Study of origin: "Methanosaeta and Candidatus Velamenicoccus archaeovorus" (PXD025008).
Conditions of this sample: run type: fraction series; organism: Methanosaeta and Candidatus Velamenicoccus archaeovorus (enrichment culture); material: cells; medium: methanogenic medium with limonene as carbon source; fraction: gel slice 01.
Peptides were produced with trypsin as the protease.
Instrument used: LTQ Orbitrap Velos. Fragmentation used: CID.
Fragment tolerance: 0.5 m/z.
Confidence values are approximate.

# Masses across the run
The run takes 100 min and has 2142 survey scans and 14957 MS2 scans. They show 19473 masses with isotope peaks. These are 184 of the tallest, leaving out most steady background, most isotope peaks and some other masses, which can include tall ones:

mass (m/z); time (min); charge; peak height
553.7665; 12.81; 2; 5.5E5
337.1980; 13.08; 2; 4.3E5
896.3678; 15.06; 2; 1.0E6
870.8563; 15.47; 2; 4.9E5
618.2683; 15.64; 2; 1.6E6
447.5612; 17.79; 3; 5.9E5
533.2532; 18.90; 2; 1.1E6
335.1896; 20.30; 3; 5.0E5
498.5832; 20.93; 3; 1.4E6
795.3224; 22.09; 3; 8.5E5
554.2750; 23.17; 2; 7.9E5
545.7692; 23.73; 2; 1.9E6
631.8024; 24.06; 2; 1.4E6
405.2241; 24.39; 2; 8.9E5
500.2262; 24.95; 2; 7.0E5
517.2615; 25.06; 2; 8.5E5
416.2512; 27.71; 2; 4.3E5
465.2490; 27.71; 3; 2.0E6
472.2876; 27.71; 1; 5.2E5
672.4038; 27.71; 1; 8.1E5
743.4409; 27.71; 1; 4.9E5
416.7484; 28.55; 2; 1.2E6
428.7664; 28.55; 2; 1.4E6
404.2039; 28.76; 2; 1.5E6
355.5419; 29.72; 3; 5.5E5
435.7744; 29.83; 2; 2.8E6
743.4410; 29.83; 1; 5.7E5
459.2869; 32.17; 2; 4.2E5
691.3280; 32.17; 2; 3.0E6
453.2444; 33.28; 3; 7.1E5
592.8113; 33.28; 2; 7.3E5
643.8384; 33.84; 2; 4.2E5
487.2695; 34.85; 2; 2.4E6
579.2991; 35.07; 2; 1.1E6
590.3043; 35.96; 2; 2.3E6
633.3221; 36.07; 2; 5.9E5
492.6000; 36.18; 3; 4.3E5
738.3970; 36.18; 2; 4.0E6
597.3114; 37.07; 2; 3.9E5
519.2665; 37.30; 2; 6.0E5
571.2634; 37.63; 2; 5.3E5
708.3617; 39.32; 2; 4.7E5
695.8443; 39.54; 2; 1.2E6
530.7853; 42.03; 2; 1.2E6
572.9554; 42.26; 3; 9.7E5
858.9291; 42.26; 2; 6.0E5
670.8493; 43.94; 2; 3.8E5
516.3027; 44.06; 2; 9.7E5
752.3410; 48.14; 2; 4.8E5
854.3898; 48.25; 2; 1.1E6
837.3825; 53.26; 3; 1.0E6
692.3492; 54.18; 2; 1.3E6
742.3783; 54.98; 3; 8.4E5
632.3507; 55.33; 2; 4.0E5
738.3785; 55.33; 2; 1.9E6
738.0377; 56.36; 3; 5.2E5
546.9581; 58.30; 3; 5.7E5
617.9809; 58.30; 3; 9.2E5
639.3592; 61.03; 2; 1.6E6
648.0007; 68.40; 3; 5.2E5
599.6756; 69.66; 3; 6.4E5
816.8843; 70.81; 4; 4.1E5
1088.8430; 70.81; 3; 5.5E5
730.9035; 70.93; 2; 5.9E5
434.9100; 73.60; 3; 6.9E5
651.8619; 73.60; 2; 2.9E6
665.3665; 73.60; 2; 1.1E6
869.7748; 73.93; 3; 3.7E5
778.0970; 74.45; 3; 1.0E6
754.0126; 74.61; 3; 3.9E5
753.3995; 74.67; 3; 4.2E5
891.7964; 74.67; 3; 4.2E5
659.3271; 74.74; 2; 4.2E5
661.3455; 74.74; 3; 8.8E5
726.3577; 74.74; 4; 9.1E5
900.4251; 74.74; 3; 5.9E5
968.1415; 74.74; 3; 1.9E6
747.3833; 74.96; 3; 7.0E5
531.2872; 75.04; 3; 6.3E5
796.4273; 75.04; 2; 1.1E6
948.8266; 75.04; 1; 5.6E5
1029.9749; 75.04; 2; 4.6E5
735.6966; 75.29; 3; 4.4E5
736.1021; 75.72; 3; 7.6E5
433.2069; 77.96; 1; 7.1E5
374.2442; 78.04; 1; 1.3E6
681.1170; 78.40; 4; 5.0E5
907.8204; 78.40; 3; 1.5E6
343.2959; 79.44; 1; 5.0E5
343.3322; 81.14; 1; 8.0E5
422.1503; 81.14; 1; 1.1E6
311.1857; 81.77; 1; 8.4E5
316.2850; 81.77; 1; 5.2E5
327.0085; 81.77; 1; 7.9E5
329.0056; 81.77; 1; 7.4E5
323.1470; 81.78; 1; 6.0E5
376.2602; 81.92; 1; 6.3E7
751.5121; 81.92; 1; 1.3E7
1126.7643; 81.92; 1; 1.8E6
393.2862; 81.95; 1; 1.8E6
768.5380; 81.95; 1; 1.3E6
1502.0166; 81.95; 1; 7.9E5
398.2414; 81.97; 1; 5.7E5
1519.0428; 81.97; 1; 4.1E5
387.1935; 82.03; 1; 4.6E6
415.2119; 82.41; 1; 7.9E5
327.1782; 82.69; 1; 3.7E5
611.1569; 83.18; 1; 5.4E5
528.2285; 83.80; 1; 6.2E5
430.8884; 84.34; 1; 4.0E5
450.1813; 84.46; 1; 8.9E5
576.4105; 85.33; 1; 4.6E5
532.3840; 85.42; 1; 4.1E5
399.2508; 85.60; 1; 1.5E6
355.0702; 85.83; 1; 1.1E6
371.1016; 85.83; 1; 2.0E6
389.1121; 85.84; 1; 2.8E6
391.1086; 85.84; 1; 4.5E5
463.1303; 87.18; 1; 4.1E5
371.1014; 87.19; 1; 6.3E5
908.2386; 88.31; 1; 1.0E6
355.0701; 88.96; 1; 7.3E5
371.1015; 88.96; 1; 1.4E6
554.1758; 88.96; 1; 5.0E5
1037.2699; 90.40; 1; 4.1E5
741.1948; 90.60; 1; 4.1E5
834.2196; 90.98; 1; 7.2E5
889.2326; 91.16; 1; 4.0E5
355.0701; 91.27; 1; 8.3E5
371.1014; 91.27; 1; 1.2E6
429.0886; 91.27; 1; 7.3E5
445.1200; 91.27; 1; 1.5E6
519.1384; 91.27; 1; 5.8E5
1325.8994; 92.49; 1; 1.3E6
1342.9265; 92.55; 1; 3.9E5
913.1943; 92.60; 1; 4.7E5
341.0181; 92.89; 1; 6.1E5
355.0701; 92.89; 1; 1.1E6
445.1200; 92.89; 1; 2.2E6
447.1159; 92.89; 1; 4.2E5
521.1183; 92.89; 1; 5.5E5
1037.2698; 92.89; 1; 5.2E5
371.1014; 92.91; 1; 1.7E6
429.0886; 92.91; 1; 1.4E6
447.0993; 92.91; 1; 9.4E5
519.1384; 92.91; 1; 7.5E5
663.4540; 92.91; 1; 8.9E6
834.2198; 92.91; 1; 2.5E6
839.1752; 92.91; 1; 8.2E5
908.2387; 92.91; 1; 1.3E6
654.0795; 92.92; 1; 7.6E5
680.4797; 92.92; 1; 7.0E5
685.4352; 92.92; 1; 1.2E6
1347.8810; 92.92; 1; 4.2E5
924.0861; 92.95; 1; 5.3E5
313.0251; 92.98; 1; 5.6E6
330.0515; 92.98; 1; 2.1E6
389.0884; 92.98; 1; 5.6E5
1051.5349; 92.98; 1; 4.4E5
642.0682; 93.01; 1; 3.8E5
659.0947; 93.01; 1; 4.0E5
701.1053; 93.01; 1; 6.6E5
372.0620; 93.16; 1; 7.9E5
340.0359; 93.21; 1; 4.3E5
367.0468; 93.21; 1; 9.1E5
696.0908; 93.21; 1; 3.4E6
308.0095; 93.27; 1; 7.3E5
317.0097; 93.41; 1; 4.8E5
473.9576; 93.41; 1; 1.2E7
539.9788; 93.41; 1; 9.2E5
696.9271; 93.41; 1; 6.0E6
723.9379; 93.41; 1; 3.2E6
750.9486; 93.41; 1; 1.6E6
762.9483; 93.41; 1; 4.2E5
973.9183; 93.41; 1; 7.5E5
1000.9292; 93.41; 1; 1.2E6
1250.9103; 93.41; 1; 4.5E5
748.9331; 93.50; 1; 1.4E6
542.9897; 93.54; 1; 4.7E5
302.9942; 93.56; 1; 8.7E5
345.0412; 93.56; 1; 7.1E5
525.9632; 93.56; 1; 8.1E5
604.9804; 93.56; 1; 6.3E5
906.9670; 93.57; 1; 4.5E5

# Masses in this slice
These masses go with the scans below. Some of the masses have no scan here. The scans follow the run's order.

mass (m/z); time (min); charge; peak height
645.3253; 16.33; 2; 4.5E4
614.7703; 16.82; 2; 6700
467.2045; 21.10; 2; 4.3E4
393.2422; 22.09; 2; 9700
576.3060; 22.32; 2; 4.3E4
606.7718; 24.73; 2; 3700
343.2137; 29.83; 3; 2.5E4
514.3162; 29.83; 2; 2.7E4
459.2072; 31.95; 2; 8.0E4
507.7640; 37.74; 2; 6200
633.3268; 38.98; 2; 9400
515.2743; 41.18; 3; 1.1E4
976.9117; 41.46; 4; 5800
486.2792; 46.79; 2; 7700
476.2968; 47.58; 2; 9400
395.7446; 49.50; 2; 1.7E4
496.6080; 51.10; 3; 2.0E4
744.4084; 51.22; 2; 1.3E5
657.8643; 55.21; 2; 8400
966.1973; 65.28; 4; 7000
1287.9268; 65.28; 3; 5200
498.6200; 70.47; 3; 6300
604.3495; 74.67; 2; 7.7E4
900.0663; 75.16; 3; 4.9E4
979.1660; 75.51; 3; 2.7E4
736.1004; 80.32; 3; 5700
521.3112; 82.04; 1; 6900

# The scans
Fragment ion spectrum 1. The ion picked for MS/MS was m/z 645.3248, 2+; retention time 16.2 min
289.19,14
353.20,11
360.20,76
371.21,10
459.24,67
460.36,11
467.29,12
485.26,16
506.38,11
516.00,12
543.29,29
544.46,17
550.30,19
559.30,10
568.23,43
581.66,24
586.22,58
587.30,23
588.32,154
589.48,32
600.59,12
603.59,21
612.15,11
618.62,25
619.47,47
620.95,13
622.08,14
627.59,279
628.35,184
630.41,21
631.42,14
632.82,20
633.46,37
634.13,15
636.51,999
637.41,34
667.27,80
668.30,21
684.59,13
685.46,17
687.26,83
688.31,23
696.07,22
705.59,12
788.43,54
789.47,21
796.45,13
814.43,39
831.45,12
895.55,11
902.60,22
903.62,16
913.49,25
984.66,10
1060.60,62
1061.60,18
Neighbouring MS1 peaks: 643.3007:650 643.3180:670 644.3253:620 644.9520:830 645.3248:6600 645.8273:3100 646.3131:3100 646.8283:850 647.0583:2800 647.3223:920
Candidate: QTGTNTVEVANR, confident
Peak identities: 636.51 = parent-18^2, 588.32 = y5, 687.26 = y6, 459.24 = y4, 1060.60 = y10, 586.22 = b6-17, 788.43 = y7, 814.43 = b8-17, 589.48 = y5 13C, 913.49 = b9-17, 688.31 = y6 13C, 587.30 = b6-17 13C, 789.47 = y7 13C, 1061.60 = y10 13C, 460.36 = y4 13C

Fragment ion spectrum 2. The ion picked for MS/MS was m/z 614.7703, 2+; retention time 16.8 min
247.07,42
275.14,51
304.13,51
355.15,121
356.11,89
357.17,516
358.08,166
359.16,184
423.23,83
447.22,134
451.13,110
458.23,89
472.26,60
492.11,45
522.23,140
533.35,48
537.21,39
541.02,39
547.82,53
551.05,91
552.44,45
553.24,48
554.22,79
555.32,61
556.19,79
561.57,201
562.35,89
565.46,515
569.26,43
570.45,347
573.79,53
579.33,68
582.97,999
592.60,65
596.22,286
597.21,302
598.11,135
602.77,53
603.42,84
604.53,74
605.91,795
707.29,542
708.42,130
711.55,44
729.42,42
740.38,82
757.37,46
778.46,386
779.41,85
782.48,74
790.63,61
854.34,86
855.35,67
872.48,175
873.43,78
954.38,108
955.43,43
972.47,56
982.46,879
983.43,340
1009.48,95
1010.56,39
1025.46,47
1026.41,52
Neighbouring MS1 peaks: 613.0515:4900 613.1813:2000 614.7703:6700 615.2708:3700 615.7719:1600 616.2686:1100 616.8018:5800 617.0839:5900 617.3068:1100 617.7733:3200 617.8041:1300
Candidate: VM(ox)GM(ox)APYGDAGK, confident
Peak identities: 982.46 = y10, 605.91 = parent-18^2, 707.29 = y7, 565.46 = y11^2, 778.46 = y8, 983.43 = y10 13C, 522.23 = b5, 447.22 = y5, 708.42 = y7 13C, 451.13 = b4, 954.38 = b9, 779.41 = y8 13C, 423.23 = a4, 782.48 = b7, 275.14 = y3, 304.13 = b3, 1025.46 = b10, 955.43 = b9 13C, 247.07 = b2

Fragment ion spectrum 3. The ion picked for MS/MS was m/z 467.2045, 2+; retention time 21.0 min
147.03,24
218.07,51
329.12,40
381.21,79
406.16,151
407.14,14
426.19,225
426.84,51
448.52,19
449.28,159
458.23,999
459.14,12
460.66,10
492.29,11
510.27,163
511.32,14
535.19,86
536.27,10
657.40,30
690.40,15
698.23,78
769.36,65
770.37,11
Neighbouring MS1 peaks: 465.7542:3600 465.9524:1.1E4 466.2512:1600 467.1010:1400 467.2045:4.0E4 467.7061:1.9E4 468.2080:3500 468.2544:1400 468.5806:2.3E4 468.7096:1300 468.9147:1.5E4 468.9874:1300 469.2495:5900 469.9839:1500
Candidate: EFM(ox)EYAK, confident
Peak identities: 458.23 = parent-18^2, 510.27 = y4, 406.16 = b3-18, 535.19 = b4-18, 381.21 = y3, 698.23 = b5-18, 769.36 = b6-18, 218.07 = y2, 329.12 = y5^2, 657.40 = y5, 147.03 = y1, 511.32 = y4 13C, 407.14 = b3-18 13C, 770.37 = b6-18 13C, 536.27 = b4-18 13C

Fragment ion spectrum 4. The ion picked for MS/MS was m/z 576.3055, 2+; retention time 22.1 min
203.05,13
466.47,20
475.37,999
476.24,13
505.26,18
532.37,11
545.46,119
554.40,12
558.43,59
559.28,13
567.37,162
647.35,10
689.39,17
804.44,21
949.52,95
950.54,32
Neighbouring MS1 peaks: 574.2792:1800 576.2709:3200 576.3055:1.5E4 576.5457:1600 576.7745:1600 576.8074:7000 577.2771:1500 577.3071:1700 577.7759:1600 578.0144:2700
Candidate: TTPYIAQTTR, fairly confident
Peak identities: 475.37 = y8^2, 567.37 = parent-18^2, 949.52 = y8, 950.54 = y8 13C, 466.47 = y8-18^2, 505.26 = y4, 203.05 = b2, 647.35 = b6

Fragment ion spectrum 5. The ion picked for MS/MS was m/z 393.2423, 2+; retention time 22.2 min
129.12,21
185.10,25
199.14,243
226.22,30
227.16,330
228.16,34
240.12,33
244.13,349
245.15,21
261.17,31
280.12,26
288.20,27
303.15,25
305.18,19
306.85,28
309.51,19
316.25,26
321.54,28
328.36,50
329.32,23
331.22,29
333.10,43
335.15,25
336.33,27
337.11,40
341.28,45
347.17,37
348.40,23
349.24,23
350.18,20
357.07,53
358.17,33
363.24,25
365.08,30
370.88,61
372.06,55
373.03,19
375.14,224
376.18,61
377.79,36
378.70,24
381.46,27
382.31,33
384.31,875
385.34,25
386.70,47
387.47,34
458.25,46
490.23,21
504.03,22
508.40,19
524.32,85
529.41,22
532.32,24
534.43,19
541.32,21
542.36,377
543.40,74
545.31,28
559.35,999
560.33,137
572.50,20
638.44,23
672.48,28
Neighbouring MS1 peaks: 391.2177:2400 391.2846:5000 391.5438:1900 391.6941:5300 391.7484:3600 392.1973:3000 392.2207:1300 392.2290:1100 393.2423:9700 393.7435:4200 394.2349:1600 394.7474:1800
Candidate: IITVDPK, fairly confident
Peak identities: 559.35 = y5, 384.31 = parent-18^2, 542.36 = b5, 244.13 = y2, 227.16 = b2, 199.14 = a2, 560.33 = y5 13C, 524.32 = b5-18, 543.40 = b5 13C, 458.25 = y4, 672.48 = y6, 129.12 = y1-18, 541.32 = y5-18

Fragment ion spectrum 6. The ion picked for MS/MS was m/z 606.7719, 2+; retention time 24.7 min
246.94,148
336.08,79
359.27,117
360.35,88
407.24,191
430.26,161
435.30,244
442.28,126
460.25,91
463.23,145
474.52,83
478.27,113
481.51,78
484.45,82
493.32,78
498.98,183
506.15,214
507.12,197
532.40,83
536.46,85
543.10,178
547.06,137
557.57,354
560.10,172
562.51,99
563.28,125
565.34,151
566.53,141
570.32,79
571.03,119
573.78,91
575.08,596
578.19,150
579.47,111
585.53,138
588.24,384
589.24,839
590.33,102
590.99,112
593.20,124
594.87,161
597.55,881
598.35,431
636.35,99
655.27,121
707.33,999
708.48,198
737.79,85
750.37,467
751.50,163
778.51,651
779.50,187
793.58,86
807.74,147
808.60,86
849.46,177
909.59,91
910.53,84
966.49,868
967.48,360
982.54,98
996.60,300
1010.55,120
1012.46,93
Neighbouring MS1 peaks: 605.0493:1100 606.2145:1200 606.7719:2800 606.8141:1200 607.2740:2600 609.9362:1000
Against scan 2, the neutral mass is about 16.00 Da lighter. The peaks in common include that scan's y7 and y8. Moved by the same mass, divided by the ion's charge: that scan's b4 to 435.30, b5 to 506.15, y10 to 966.49, y11^2 to 557.57.
Candidate: VM(ox)GMAPYGDAGK, fairly confident
Peak identities: 707.33 = y7, 597.55 = parent-18^2, 966.49 = y10, 778.51 = y8, 967.48 = y10 13C, 557.57 = y11^2, 435.30 = b4, 506.15 = b5, 708.48 = y7 13C, 407.24 = a4, 779.50 = y8 13C, 430.26 = y5-17, 478.27 = a5, 909.59 = y9

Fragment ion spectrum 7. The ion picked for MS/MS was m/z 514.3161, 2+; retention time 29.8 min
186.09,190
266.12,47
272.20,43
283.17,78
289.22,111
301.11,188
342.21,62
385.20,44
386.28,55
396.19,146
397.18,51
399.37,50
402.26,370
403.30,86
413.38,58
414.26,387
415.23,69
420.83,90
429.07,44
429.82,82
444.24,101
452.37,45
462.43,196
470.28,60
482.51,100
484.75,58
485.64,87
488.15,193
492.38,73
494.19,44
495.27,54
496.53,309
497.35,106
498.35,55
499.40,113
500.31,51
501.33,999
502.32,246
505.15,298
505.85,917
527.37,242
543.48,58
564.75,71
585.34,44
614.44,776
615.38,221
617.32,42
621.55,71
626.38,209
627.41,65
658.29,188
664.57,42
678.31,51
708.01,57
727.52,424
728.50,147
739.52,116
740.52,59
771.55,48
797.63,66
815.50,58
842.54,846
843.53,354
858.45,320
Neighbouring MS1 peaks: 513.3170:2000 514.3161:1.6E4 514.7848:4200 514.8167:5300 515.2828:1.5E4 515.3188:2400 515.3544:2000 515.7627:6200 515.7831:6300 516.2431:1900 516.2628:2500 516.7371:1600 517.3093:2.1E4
Candidate: GKDLIVLNR, confident
Peak identities: 501.33 = y4, 842.54 = y7, 614.44 = y5, 727.52 = y6, 414.26 = b4, 402.26 = y3, 843.53 = y7 13C, 505.15 = parent-18^2, 502.32 = y4 13C, 527.37 = b5, 615.38 = y5 13C, 626.38 = b6, 186.09 = b2, 301.11 = b3, 728.50 = y6 13C, 396.19 = b4-18, 739.52 = b7, 289.22 = y2, 403.30 = y3 13C, 283.17 = b3-18, 415.23 = b4 13C, 627.41 = b6 13C, 740.52 = b7 13C, 386.28 = a4, 385.20 = y3-17, 272.20 = y2-17

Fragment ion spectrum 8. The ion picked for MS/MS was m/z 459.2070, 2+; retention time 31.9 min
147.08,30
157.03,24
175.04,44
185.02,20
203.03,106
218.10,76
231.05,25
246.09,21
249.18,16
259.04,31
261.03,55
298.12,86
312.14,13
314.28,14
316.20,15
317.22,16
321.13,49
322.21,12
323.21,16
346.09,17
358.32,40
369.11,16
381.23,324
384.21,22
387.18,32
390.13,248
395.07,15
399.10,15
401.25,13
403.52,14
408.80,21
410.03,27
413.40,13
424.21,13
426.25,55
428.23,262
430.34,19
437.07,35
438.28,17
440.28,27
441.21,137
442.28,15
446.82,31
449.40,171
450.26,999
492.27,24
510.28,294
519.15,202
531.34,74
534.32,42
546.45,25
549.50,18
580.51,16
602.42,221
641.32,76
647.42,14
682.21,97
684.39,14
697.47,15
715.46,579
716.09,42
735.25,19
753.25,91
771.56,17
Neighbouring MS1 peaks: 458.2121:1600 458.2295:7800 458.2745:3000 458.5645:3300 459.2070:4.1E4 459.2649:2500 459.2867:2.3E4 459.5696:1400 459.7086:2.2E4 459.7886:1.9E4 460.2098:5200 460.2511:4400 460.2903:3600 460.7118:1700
Against scan 3, the neutral mass is about 16.00 Da lighter. The peaks in common include scan 3's y1, y2, y3 and y4. Moved by the same mass, divided by the ion's charge: scan 3's y5 to 641.32, y5^2 to 321.13.
Candidate: EFMEYAK, confident
Peak identities: 450.26 = parent-18^2, 381.23 = y3, 510.28 = y4, 390.13 = b3-18, 519.15 = b4-18, 682.21 = b5-18, 753.25 = b6-18, 641.32 = y5, 218.10 = y2, 321.13 = y5^2, 259.04 = b2-18, 147.08 = y1, 492.27 = y4-18

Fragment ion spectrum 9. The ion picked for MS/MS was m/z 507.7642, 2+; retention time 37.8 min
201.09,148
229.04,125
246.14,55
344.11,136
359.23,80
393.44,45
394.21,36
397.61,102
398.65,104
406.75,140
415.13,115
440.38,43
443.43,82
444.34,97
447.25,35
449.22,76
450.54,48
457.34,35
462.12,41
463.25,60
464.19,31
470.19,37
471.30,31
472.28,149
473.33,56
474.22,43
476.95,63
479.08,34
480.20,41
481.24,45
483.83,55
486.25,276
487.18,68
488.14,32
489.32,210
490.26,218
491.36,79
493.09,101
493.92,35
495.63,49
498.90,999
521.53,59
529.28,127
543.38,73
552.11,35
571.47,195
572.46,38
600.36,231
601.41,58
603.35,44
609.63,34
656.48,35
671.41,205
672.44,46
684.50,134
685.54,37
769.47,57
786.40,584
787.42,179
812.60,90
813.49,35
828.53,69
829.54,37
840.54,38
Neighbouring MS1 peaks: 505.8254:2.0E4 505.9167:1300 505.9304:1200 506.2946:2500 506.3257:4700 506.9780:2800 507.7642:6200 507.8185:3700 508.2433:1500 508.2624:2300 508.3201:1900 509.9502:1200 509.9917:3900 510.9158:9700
Candidate: DLDANPLTR, confident
Peak identities: 498.90 = parent-18^2, 786.40 = y7, 486.25 = y4, 600.36 = y5, 671.41 = y6, 787.42 = y7 13C, 201.09 = a2, 344.11 = b3, 529.28 = b5, 229.04 = b2, 415.13 = b4, 487.18 = y4 13C, 601.41 = y5 13C, 672.44 = y6 13C

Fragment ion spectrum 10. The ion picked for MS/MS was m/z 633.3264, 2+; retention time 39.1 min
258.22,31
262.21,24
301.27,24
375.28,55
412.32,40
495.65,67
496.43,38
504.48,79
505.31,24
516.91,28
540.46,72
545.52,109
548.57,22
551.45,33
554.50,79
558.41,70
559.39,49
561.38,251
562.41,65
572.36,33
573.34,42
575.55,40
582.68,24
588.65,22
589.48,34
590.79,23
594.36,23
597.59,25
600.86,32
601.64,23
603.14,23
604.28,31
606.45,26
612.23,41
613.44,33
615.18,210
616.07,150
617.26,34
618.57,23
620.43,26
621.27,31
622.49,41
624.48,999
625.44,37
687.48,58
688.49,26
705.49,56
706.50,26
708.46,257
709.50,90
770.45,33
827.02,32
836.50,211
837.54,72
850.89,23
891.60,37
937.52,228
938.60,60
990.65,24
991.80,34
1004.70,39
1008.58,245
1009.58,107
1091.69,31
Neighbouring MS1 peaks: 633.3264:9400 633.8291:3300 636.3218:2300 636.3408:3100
Candidate: TGVATQFGELSR, confident
Peak identities: 624.48 = parent-18^2, 708.46 = y6, 561.38 = y5, 1008.58 = y9, 937.52 = y8, 836.50 = y7, 545.52 = y10-18^2, 1009.58 = y9 13C, 709.50 = y6 13C, 504.48 = y4, 837.54 = y7 13C, 558.41 = b6, 562.41 = y5 13C, 938.60 = y8 13C, 687.48 = b7-18, 705.49 = b7, 375.28 = y3, 412.32 = b5-18, 1004.70 = b10, 891.60 = b9, 258.22 = b3, 1091.69 = b11, 706.50 = b7 13C, 262.21 = y2, 505.31 = y4 13C, 990.65 = y9-18, 301.27 = a4

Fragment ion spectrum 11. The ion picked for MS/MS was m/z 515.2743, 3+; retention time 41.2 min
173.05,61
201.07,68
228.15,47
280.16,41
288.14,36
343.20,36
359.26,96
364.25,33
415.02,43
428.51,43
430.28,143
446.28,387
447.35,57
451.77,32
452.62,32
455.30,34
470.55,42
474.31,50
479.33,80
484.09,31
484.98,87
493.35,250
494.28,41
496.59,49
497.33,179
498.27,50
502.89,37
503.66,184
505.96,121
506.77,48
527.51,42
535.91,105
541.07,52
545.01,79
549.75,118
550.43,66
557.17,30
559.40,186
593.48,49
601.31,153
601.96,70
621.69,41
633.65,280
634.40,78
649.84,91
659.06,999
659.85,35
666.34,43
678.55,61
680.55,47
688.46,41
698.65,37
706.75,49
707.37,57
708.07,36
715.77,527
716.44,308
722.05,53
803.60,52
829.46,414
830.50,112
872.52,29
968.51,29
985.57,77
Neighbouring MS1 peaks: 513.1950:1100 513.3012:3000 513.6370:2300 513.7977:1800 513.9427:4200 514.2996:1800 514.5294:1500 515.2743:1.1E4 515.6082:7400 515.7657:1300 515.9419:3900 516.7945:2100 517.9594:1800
Candidate: INDLRDEELSAIR, confident
Peak identities: 659.06 = y11^2, 715.77 = y12^2, 446.28 = y4, 493.35 = b8^2, 559.40 = y5, 601.31 = y10^2, 549.75 = b9^2, 535.91 = y9-18^2, 359.26 = y3, 649.84 = y11-18^2, 545.01 = y9^2, 985.57 = b8, 447.35 = y4 13C, 228.15 = b2, 688.46 = y6, 343.20 = b3, 288.14 = y2, 364.25 = b6^2

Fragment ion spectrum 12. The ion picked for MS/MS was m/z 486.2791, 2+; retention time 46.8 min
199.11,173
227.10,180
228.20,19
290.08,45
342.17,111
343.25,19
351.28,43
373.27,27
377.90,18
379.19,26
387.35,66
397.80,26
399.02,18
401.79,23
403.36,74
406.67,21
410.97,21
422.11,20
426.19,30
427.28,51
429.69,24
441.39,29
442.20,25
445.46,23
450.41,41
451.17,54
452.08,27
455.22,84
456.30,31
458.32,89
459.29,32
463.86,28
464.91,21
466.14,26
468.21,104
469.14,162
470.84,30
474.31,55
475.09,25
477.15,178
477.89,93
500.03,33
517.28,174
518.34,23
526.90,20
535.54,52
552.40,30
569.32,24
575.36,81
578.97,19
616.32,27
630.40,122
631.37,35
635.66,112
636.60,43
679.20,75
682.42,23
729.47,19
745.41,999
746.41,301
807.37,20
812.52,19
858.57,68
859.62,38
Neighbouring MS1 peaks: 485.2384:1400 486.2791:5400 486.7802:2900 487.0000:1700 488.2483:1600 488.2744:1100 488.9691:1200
Candidate: ILDLNIDR, confident
Peak identities: 745.41 = y6, 746.41 = y6 13C, 227.10 = b2, 477.15 = parent-18^2, 517.28 = y4, 199.11 = a2, 630.40 = y5, 342.17 = b3, 455.22 = b4, 403.36 = y3, 858.57 = y7, 290.08 = y2, 859.62 = y7 13C, 631.37 = y5 13C, 456.30 = b4 13C, 552.40 = b5-17, 569.32 = b5, 518.34 = y4 13C, 682.42 = b6

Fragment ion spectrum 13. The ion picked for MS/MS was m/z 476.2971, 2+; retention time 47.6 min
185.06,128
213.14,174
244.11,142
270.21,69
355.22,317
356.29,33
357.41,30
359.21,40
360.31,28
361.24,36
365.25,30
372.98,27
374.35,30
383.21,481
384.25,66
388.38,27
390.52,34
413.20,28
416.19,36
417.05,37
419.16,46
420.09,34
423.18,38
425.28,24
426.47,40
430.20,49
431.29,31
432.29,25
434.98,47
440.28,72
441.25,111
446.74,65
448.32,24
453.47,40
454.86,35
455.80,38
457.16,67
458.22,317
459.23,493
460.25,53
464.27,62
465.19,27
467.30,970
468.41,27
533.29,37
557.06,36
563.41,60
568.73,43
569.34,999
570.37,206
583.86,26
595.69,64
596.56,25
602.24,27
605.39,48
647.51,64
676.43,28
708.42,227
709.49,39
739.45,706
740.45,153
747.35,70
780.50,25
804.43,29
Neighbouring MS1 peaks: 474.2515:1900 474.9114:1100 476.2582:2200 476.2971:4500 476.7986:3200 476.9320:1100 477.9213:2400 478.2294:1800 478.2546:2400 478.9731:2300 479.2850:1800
Candidate: VLGIPIDPK, confident
Peak identities: 569.34 = y5, 467.30 = parent-18^2, 739.45 = y7, 383.21 = b4, 708.42 = b7, 570.37 = y5 13C, 213.14 = b2, 740.45 = y7 13C, 244.11 = y2, 185.06 = a2, 270.21 = b3, 384.25 = b4 13C, 359.21 = y3, 709.49 = b7 13C, 365.25 = b4-18

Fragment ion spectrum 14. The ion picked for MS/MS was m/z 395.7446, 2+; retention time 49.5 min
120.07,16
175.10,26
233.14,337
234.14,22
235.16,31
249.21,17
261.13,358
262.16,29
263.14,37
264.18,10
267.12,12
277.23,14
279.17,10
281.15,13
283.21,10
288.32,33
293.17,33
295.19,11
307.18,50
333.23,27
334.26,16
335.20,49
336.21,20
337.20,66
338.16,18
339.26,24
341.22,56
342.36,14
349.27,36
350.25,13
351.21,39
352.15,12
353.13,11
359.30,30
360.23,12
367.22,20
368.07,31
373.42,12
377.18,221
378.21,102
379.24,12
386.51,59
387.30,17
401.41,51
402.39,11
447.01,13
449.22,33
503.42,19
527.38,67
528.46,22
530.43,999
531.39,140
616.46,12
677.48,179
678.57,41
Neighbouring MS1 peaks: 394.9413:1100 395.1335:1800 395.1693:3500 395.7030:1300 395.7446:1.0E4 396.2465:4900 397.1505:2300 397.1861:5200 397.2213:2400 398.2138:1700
Candidate: FIVAVNK, doubtful
Peak identities: 530.43 = y5, 261.13 = y2 or b2, 233.14 = a2, 531.39 = y5 13C

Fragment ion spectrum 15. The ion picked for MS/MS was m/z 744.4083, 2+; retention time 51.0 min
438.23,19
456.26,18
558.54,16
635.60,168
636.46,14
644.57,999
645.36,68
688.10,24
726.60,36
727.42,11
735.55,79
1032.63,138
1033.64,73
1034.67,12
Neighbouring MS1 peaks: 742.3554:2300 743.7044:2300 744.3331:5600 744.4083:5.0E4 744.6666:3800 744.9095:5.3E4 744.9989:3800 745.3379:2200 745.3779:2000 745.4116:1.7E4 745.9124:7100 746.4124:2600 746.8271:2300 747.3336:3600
Candidate: LSPGTPESFNVLVK, tentative
Peak identities: 644.57 = y12^2, 635.60 = y12-18^2, 1032.63 = y9, 735.55 = parent-18^2, 1033.64 = y9 13C, 688.10 = y13^2, 438.23 = b5-18, 456.26 = b5

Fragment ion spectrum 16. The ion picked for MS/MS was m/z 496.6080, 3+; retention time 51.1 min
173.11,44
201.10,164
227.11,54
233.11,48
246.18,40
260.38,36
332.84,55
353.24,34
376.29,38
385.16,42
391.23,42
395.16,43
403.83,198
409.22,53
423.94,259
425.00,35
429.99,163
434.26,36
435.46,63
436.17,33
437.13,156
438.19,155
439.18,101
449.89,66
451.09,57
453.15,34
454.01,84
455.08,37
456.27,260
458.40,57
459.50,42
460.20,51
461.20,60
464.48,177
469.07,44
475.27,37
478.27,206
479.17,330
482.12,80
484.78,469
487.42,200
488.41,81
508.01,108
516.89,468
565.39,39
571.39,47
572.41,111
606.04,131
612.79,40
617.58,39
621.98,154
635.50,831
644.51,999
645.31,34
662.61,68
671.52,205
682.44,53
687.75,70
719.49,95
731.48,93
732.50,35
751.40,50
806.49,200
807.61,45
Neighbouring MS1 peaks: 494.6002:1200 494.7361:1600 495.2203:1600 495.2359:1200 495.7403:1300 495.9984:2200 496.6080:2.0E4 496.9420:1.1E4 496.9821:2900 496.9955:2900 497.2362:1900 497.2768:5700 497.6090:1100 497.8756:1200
Candidate: LSPGTPESFNVLVK, confident
Peak identities: 644.51 = y12^2, 635.50 = y12-18^2, 516.89 = y9^2, 456.27 = b5, 671.52 = b13^2, 806.49 = y7, 403.83 = y7^2, 201.10 = b2, 621.98 = b12^2, 572.41 = y5, 508.01 = y9-18^2, 719.49 = y6, 458.40 = y4, 682.44 = b7, 751.40 = b8-18, 807.61 = y7 13C, 173.11 = a2, 385.16 = b8^2, 246.18 = y2, 565.39 = b11^2

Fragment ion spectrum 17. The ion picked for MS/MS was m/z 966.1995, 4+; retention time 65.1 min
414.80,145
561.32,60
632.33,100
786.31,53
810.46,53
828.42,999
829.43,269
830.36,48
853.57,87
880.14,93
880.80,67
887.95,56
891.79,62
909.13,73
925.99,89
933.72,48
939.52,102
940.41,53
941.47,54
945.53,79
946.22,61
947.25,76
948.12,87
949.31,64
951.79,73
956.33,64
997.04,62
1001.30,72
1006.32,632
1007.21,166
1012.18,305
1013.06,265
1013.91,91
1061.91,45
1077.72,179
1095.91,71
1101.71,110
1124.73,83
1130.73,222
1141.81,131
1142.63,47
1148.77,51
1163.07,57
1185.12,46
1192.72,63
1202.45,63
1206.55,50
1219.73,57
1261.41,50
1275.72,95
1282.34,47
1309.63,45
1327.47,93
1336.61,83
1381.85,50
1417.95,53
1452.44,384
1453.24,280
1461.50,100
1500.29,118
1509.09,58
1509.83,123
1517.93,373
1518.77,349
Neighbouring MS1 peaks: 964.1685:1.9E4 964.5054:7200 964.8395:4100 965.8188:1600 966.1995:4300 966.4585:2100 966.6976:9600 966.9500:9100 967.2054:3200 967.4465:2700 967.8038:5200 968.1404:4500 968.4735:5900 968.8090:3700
Candidate: ASGGEPLEYQWYKDGTEIEGATSNSYSIPVASPSDR, fairly confident
Peak identities: 828.42 = y8, 1452.44 = b27-18^2, 1517.93 = b28^2, 829.43 = y8 13C, 1077.72 = b19^2, 414.80 = y8^2, 1141.81 = b21^2, 1509.83 = b13, 632.33 = y6, 1461.50 = b27^2, 1327.47 = b25-18^2 or b25-17^2, 561.32 = y5, 941.47 = y9, 810.46 = y8-18, 1417.95 = b26^2

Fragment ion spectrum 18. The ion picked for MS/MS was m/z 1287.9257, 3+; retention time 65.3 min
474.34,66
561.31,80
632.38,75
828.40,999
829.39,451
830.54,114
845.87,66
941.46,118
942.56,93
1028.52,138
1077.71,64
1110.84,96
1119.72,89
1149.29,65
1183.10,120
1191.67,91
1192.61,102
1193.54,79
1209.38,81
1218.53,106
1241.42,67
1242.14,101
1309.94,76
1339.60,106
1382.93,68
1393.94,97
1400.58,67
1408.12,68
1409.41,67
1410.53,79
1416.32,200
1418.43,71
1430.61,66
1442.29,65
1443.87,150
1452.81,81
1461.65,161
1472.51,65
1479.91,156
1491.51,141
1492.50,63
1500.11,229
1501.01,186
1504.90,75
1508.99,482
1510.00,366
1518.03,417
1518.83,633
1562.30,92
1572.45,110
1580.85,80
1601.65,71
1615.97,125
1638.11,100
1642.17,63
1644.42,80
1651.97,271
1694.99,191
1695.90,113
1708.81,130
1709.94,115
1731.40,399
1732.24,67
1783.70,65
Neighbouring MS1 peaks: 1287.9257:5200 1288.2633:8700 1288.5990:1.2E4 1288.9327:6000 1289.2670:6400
Same neutral mass as scan 17, in a different charge state and at about the same time. Shared peaks include scan 17's b19^2, b28^2, y5, y6, y8 and y9.
Candidate: ASGGEPLEYQWYKDGTEIEGATSNSYSIPVASPSDR, fairly confident
Peak identities: 828.40 = y8, 829.39 = y8 13C, 1518.03 = b28^2, 1694.99 = b32^2, 1479.91 = y27^2, 1028.52 = y10, 1708.81 = y17, 1615.97 = b30^2, 1183.10 = b22-18^2, 941.46 = y9, 1709.94 = y17 13C, 1218.53 = b11, 1191.67 = y11, 1119.72 = y22^2, 561.31 = y5, 1580.85 = y15, 632.38 = y6, 1241.42 = y24^2, 474.34 = y4, 1077.71 = b19^2, 1642.17 = b31-18^2

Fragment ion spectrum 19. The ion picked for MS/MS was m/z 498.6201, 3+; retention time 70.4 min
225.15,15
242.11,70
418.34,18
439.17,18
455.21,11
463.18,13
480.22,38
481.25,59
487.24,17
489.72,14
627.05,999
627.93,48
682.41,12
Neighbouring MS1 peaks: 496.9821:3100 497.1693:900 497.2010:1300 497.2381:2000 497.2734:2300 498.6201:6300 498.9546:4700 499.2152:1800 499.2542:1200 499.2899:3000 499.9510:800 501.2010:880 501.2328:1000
Candidate: LQPVELLFHLER, tentative
Peak identities: 627.05 = y10^2, 242.11 = b2

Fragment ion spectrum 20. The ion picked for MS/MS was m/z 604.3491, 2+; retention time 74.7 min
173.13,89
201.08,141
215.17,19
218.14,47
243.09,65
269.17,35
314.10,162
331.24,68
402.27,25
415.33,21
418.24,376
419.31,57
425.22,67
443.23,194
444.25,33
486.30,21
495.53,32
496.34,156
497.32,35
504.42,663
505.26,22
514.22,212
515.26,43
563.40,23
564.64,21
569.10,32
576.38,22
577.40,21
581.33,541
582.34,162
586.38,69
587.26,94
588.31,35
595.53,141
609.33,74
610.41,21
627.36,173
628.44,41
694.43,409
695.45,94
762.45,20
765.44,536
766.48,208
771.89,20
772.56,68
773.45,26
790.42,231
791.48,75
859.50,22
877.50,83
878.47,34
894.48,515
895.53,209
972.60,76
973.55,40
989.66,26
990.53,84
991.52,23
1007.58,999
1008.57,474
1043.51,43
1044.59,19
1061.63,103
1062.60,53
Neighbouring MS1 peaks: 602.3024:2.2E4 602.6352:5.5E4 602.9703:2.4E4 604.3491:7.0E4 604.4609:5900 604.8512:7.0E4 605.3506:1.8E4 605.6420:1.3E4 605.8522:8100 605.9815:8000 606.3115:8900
Candidate: SILEAIYSLAK, confident
Peak identities: 1007.58 = y9, 504.42 = y9^2, 581.33 = y5, 765.44 = y7, 894.48 = y8, 1008.57 = y9 13C, 694.43 = y6, 418.24 = y4, 790.42 = b7, 514.22 = b5, 895.53 = y8 13C, 766.48 = y7 13C, 443.23 = b4, 627.36 = b6, 314.10 = b3, 582.34 = y5 13C, 496.34 = b5-18, 201.08 = b2, 595.53 = parent-18^2, 1061.63 = b10, 695.45 = y6 13C, 173.13 = a2, 990.53 = b9, 877.50 = b8, 972.60 = b9-18, 791.48 = b7 13C, 609.33 = b6-18, 772.56 = b7-18, 331.24 = y3, 425.22 = b4-18, 419.31 = y4 13C, 1062.60 = b10 13C, 218.14 = y2, 515.26 = b5 13C, 1043.51 = b10-18, 628.44 = b6 13C, 973.55 = b9-18 13C, 497.32 = b5-18 13C, 878.47 = b8 13C, 444.25 = b4 13C, 773.45 = b7-18 13C, 991.52 = b9 13C, 563.40 = y5-18, 859.50 = b8-18, 610.41 = b6-18 13C, 486.30 = a5, 415.33 = a4, 762.45 = a7

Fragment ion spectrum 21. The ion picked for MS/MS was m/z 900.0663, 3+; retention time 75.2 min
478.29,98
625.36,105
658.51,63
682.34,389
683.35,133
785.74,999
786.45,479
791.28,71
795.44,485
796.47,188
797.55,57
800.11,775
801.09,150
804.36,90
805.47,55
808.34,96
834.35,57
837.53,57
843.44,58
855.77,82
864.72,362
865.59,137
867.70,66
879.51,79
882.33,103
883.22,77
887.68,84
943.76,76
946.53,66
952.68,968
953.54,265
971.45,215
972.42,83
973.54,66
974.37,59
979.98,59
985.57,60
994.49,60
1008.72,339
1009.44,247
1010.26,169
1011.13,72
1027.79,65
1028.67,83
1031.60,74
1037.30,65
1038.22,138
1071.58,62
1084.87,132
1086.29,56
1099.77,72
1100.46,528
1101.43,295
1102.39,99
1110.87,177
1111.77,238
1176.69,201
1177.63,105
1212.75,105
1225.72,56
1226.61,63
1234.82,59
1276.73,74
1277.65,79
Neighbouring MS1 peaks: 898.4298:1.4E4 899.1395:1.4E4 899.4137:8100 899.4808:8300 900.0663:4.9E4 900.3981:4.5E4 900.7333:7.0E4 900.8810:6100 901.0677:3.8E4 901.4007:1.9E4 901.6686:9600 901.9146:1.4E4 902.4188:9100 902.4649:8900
Candidate: VMADDFEYEPWGSYNVIGFMAEK, confident
Peak identities: 952.68 = b16^2, 800.11 = y14^2, 1100.46 = b9, 795.44 = y7, 682.34 = y6, 864.72 = y15^2, 1008.72 = y9 or b17^2, 1101.43 = b9 13C, 971.45 = b8, 1176.69 = b20^2, 796.47 = y7 13C, 683.35 = y6 13C, 625.36 = y5, 478.29 = y4, 808.34 = b7, 1028.67 = b18-18^2, 972.42 = b8 13C, 1276.73 = b22^2, 658.51 = y12^2, 1234.82 = y21^2

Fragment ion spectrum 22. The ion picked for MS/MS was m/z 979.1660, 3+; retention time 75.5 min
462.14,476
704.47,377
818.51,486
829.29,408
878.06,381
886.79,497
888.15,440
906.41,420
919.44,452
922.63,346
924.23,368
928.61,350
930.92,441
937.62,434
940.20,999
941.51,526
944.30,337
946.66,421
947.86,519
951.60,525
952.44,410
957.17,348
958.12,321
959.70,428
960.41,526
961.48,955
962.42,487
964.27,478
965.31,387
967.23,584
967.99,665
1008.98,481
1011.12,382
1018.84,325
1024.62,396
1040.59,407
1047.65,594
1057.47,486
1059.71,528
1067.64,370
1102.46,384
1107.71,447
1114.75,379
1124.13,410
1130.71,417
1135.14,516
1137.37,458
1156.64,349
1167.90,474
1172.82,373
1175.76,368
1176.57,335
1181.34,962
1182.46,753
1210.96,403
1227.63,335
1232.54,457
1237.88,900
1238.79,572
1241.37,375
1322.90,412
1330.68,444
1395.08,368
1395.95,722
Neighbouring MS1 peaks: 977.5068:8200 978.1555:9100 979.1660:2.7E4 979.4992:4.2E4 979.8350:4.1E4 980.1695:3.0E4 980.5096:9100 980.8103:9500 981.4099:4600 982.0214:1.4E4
Candidate: IDILFNNAGVGLSGLFEQQTNEIWEK, fairly confident
Peak identities: 940.20 = y16^2, 1181.34 = b22^2, 1237.88 = b23^2, 1047.65 = y8, 1059.71 = b20^2, 1057.47 = b10, 818.51 = y6, 1008.98 = b19^2, 462.14 = y3, 1167.90 = y21^2, 919.44 = y7, 1330.68 = b24^2, 704.47 = y5, 1241.37 = y22^2, 1395.08 = b25^2, 1175.76 = y9, 1227.63 = b12, 1176.57 = y9 13C

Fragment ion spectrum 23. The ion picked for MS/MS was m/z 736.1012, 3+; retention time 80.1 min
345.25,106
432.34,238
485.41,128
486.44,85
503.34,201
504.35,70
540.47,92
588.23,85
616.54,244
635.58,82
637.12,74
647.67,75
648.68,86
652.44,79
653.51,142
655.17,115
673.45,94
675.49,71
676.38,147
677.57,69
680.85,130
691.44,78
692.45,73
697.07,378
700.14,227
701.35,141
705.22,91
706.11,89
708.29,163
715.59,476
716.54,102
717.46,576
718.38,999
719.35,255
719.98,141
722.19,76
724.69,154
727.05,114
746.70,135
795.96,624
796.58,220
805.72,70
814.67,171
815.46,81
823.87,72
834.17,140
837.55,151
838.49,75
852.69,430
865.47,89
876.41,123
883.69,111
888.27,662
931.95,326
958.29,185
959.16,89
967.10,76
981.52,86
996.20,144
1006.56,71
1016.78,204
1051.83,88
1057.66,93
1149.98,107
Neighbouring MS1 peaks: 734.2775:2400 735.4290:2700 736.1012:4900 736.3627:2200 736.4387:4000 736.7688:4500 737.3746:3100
Candidate: ALGAQVIALNVVNEVVIASAVR, confident
Peak identities: 888.27 = b18^2, 795.96 = b16^2, 715.59 = y7, 852.69 = b17^2, 697.07 = b14^2, 931.95 = b19^2, 616.54 = y6, 432.34 = y4, 1016.78 = b21^2, 503.34 = y5, 958.29 = b20-18^2, 814.67 = y8, 724.69 = b8, 837.55 = b9, 653.51 = b7, 834.17 = y16^2, 746.70 = b15^2, 485.41 = y5-18, 883.69 = y17^2, 345.25 = y3, 716.54 = y7 13C, 1057.66 = y10, 540.47 = b6, 635.58 = b7-18, 967.10 = b20^2, 838.49 = b9 13C, 504.35 = y5 13C

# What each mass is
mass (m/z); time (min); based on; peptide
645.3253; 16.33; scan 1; QTGTNTVEVANR
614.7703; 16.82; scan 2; VM(ox)GM(ox)APYGDAGK
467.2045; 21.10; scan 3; EFM(ox)EYAK
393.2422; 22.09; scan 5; IITVDPK
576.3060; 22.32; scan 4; TTPYIAQTTR
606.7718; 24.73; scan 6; VM(ox)GMAPYGDAGK
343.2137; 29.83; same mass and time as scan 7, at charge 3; GKDLIVLNR
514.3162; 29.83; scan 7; GKDLIVLNR
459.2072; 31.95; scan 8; EFMEYAK
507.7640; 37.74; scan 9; DLDANPLTR
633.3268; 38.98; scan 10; TGVATQFGELSR
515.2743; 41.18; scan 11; INDLRDEELSAIR
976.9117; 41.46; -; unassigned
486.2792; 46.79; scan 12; ILDLNIDR
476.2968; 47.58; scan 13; VLGIPIDPK
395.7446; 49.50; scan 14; FIVAVNK (only a guess)
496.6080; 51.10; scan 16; LSPGTPESFNVLVK
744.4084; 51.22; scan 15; LSPGTPESFNVLVK (uncertain)
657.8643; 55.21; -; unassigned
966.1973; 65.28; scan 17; ASGGEPLEYQWYKDGTEIEGATSNSYSIPVASPSDR
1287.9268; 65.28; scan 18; ASGGEPLEYQWYKDGTEIEGATSNSYSIPVASPSDR
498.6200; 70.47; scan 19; LQPVELLFHLER (uncertain)
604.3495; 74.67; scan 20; SILEAIYSLAK
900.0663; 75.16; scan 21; VMADDFEYEPWGSYNVIGFMAEK
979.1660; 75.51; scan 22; IDILFNNAGVGLSGLFEQQTNEIWEK
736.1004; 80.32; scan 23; ALGAQVIALNVVNEVVIASAVR
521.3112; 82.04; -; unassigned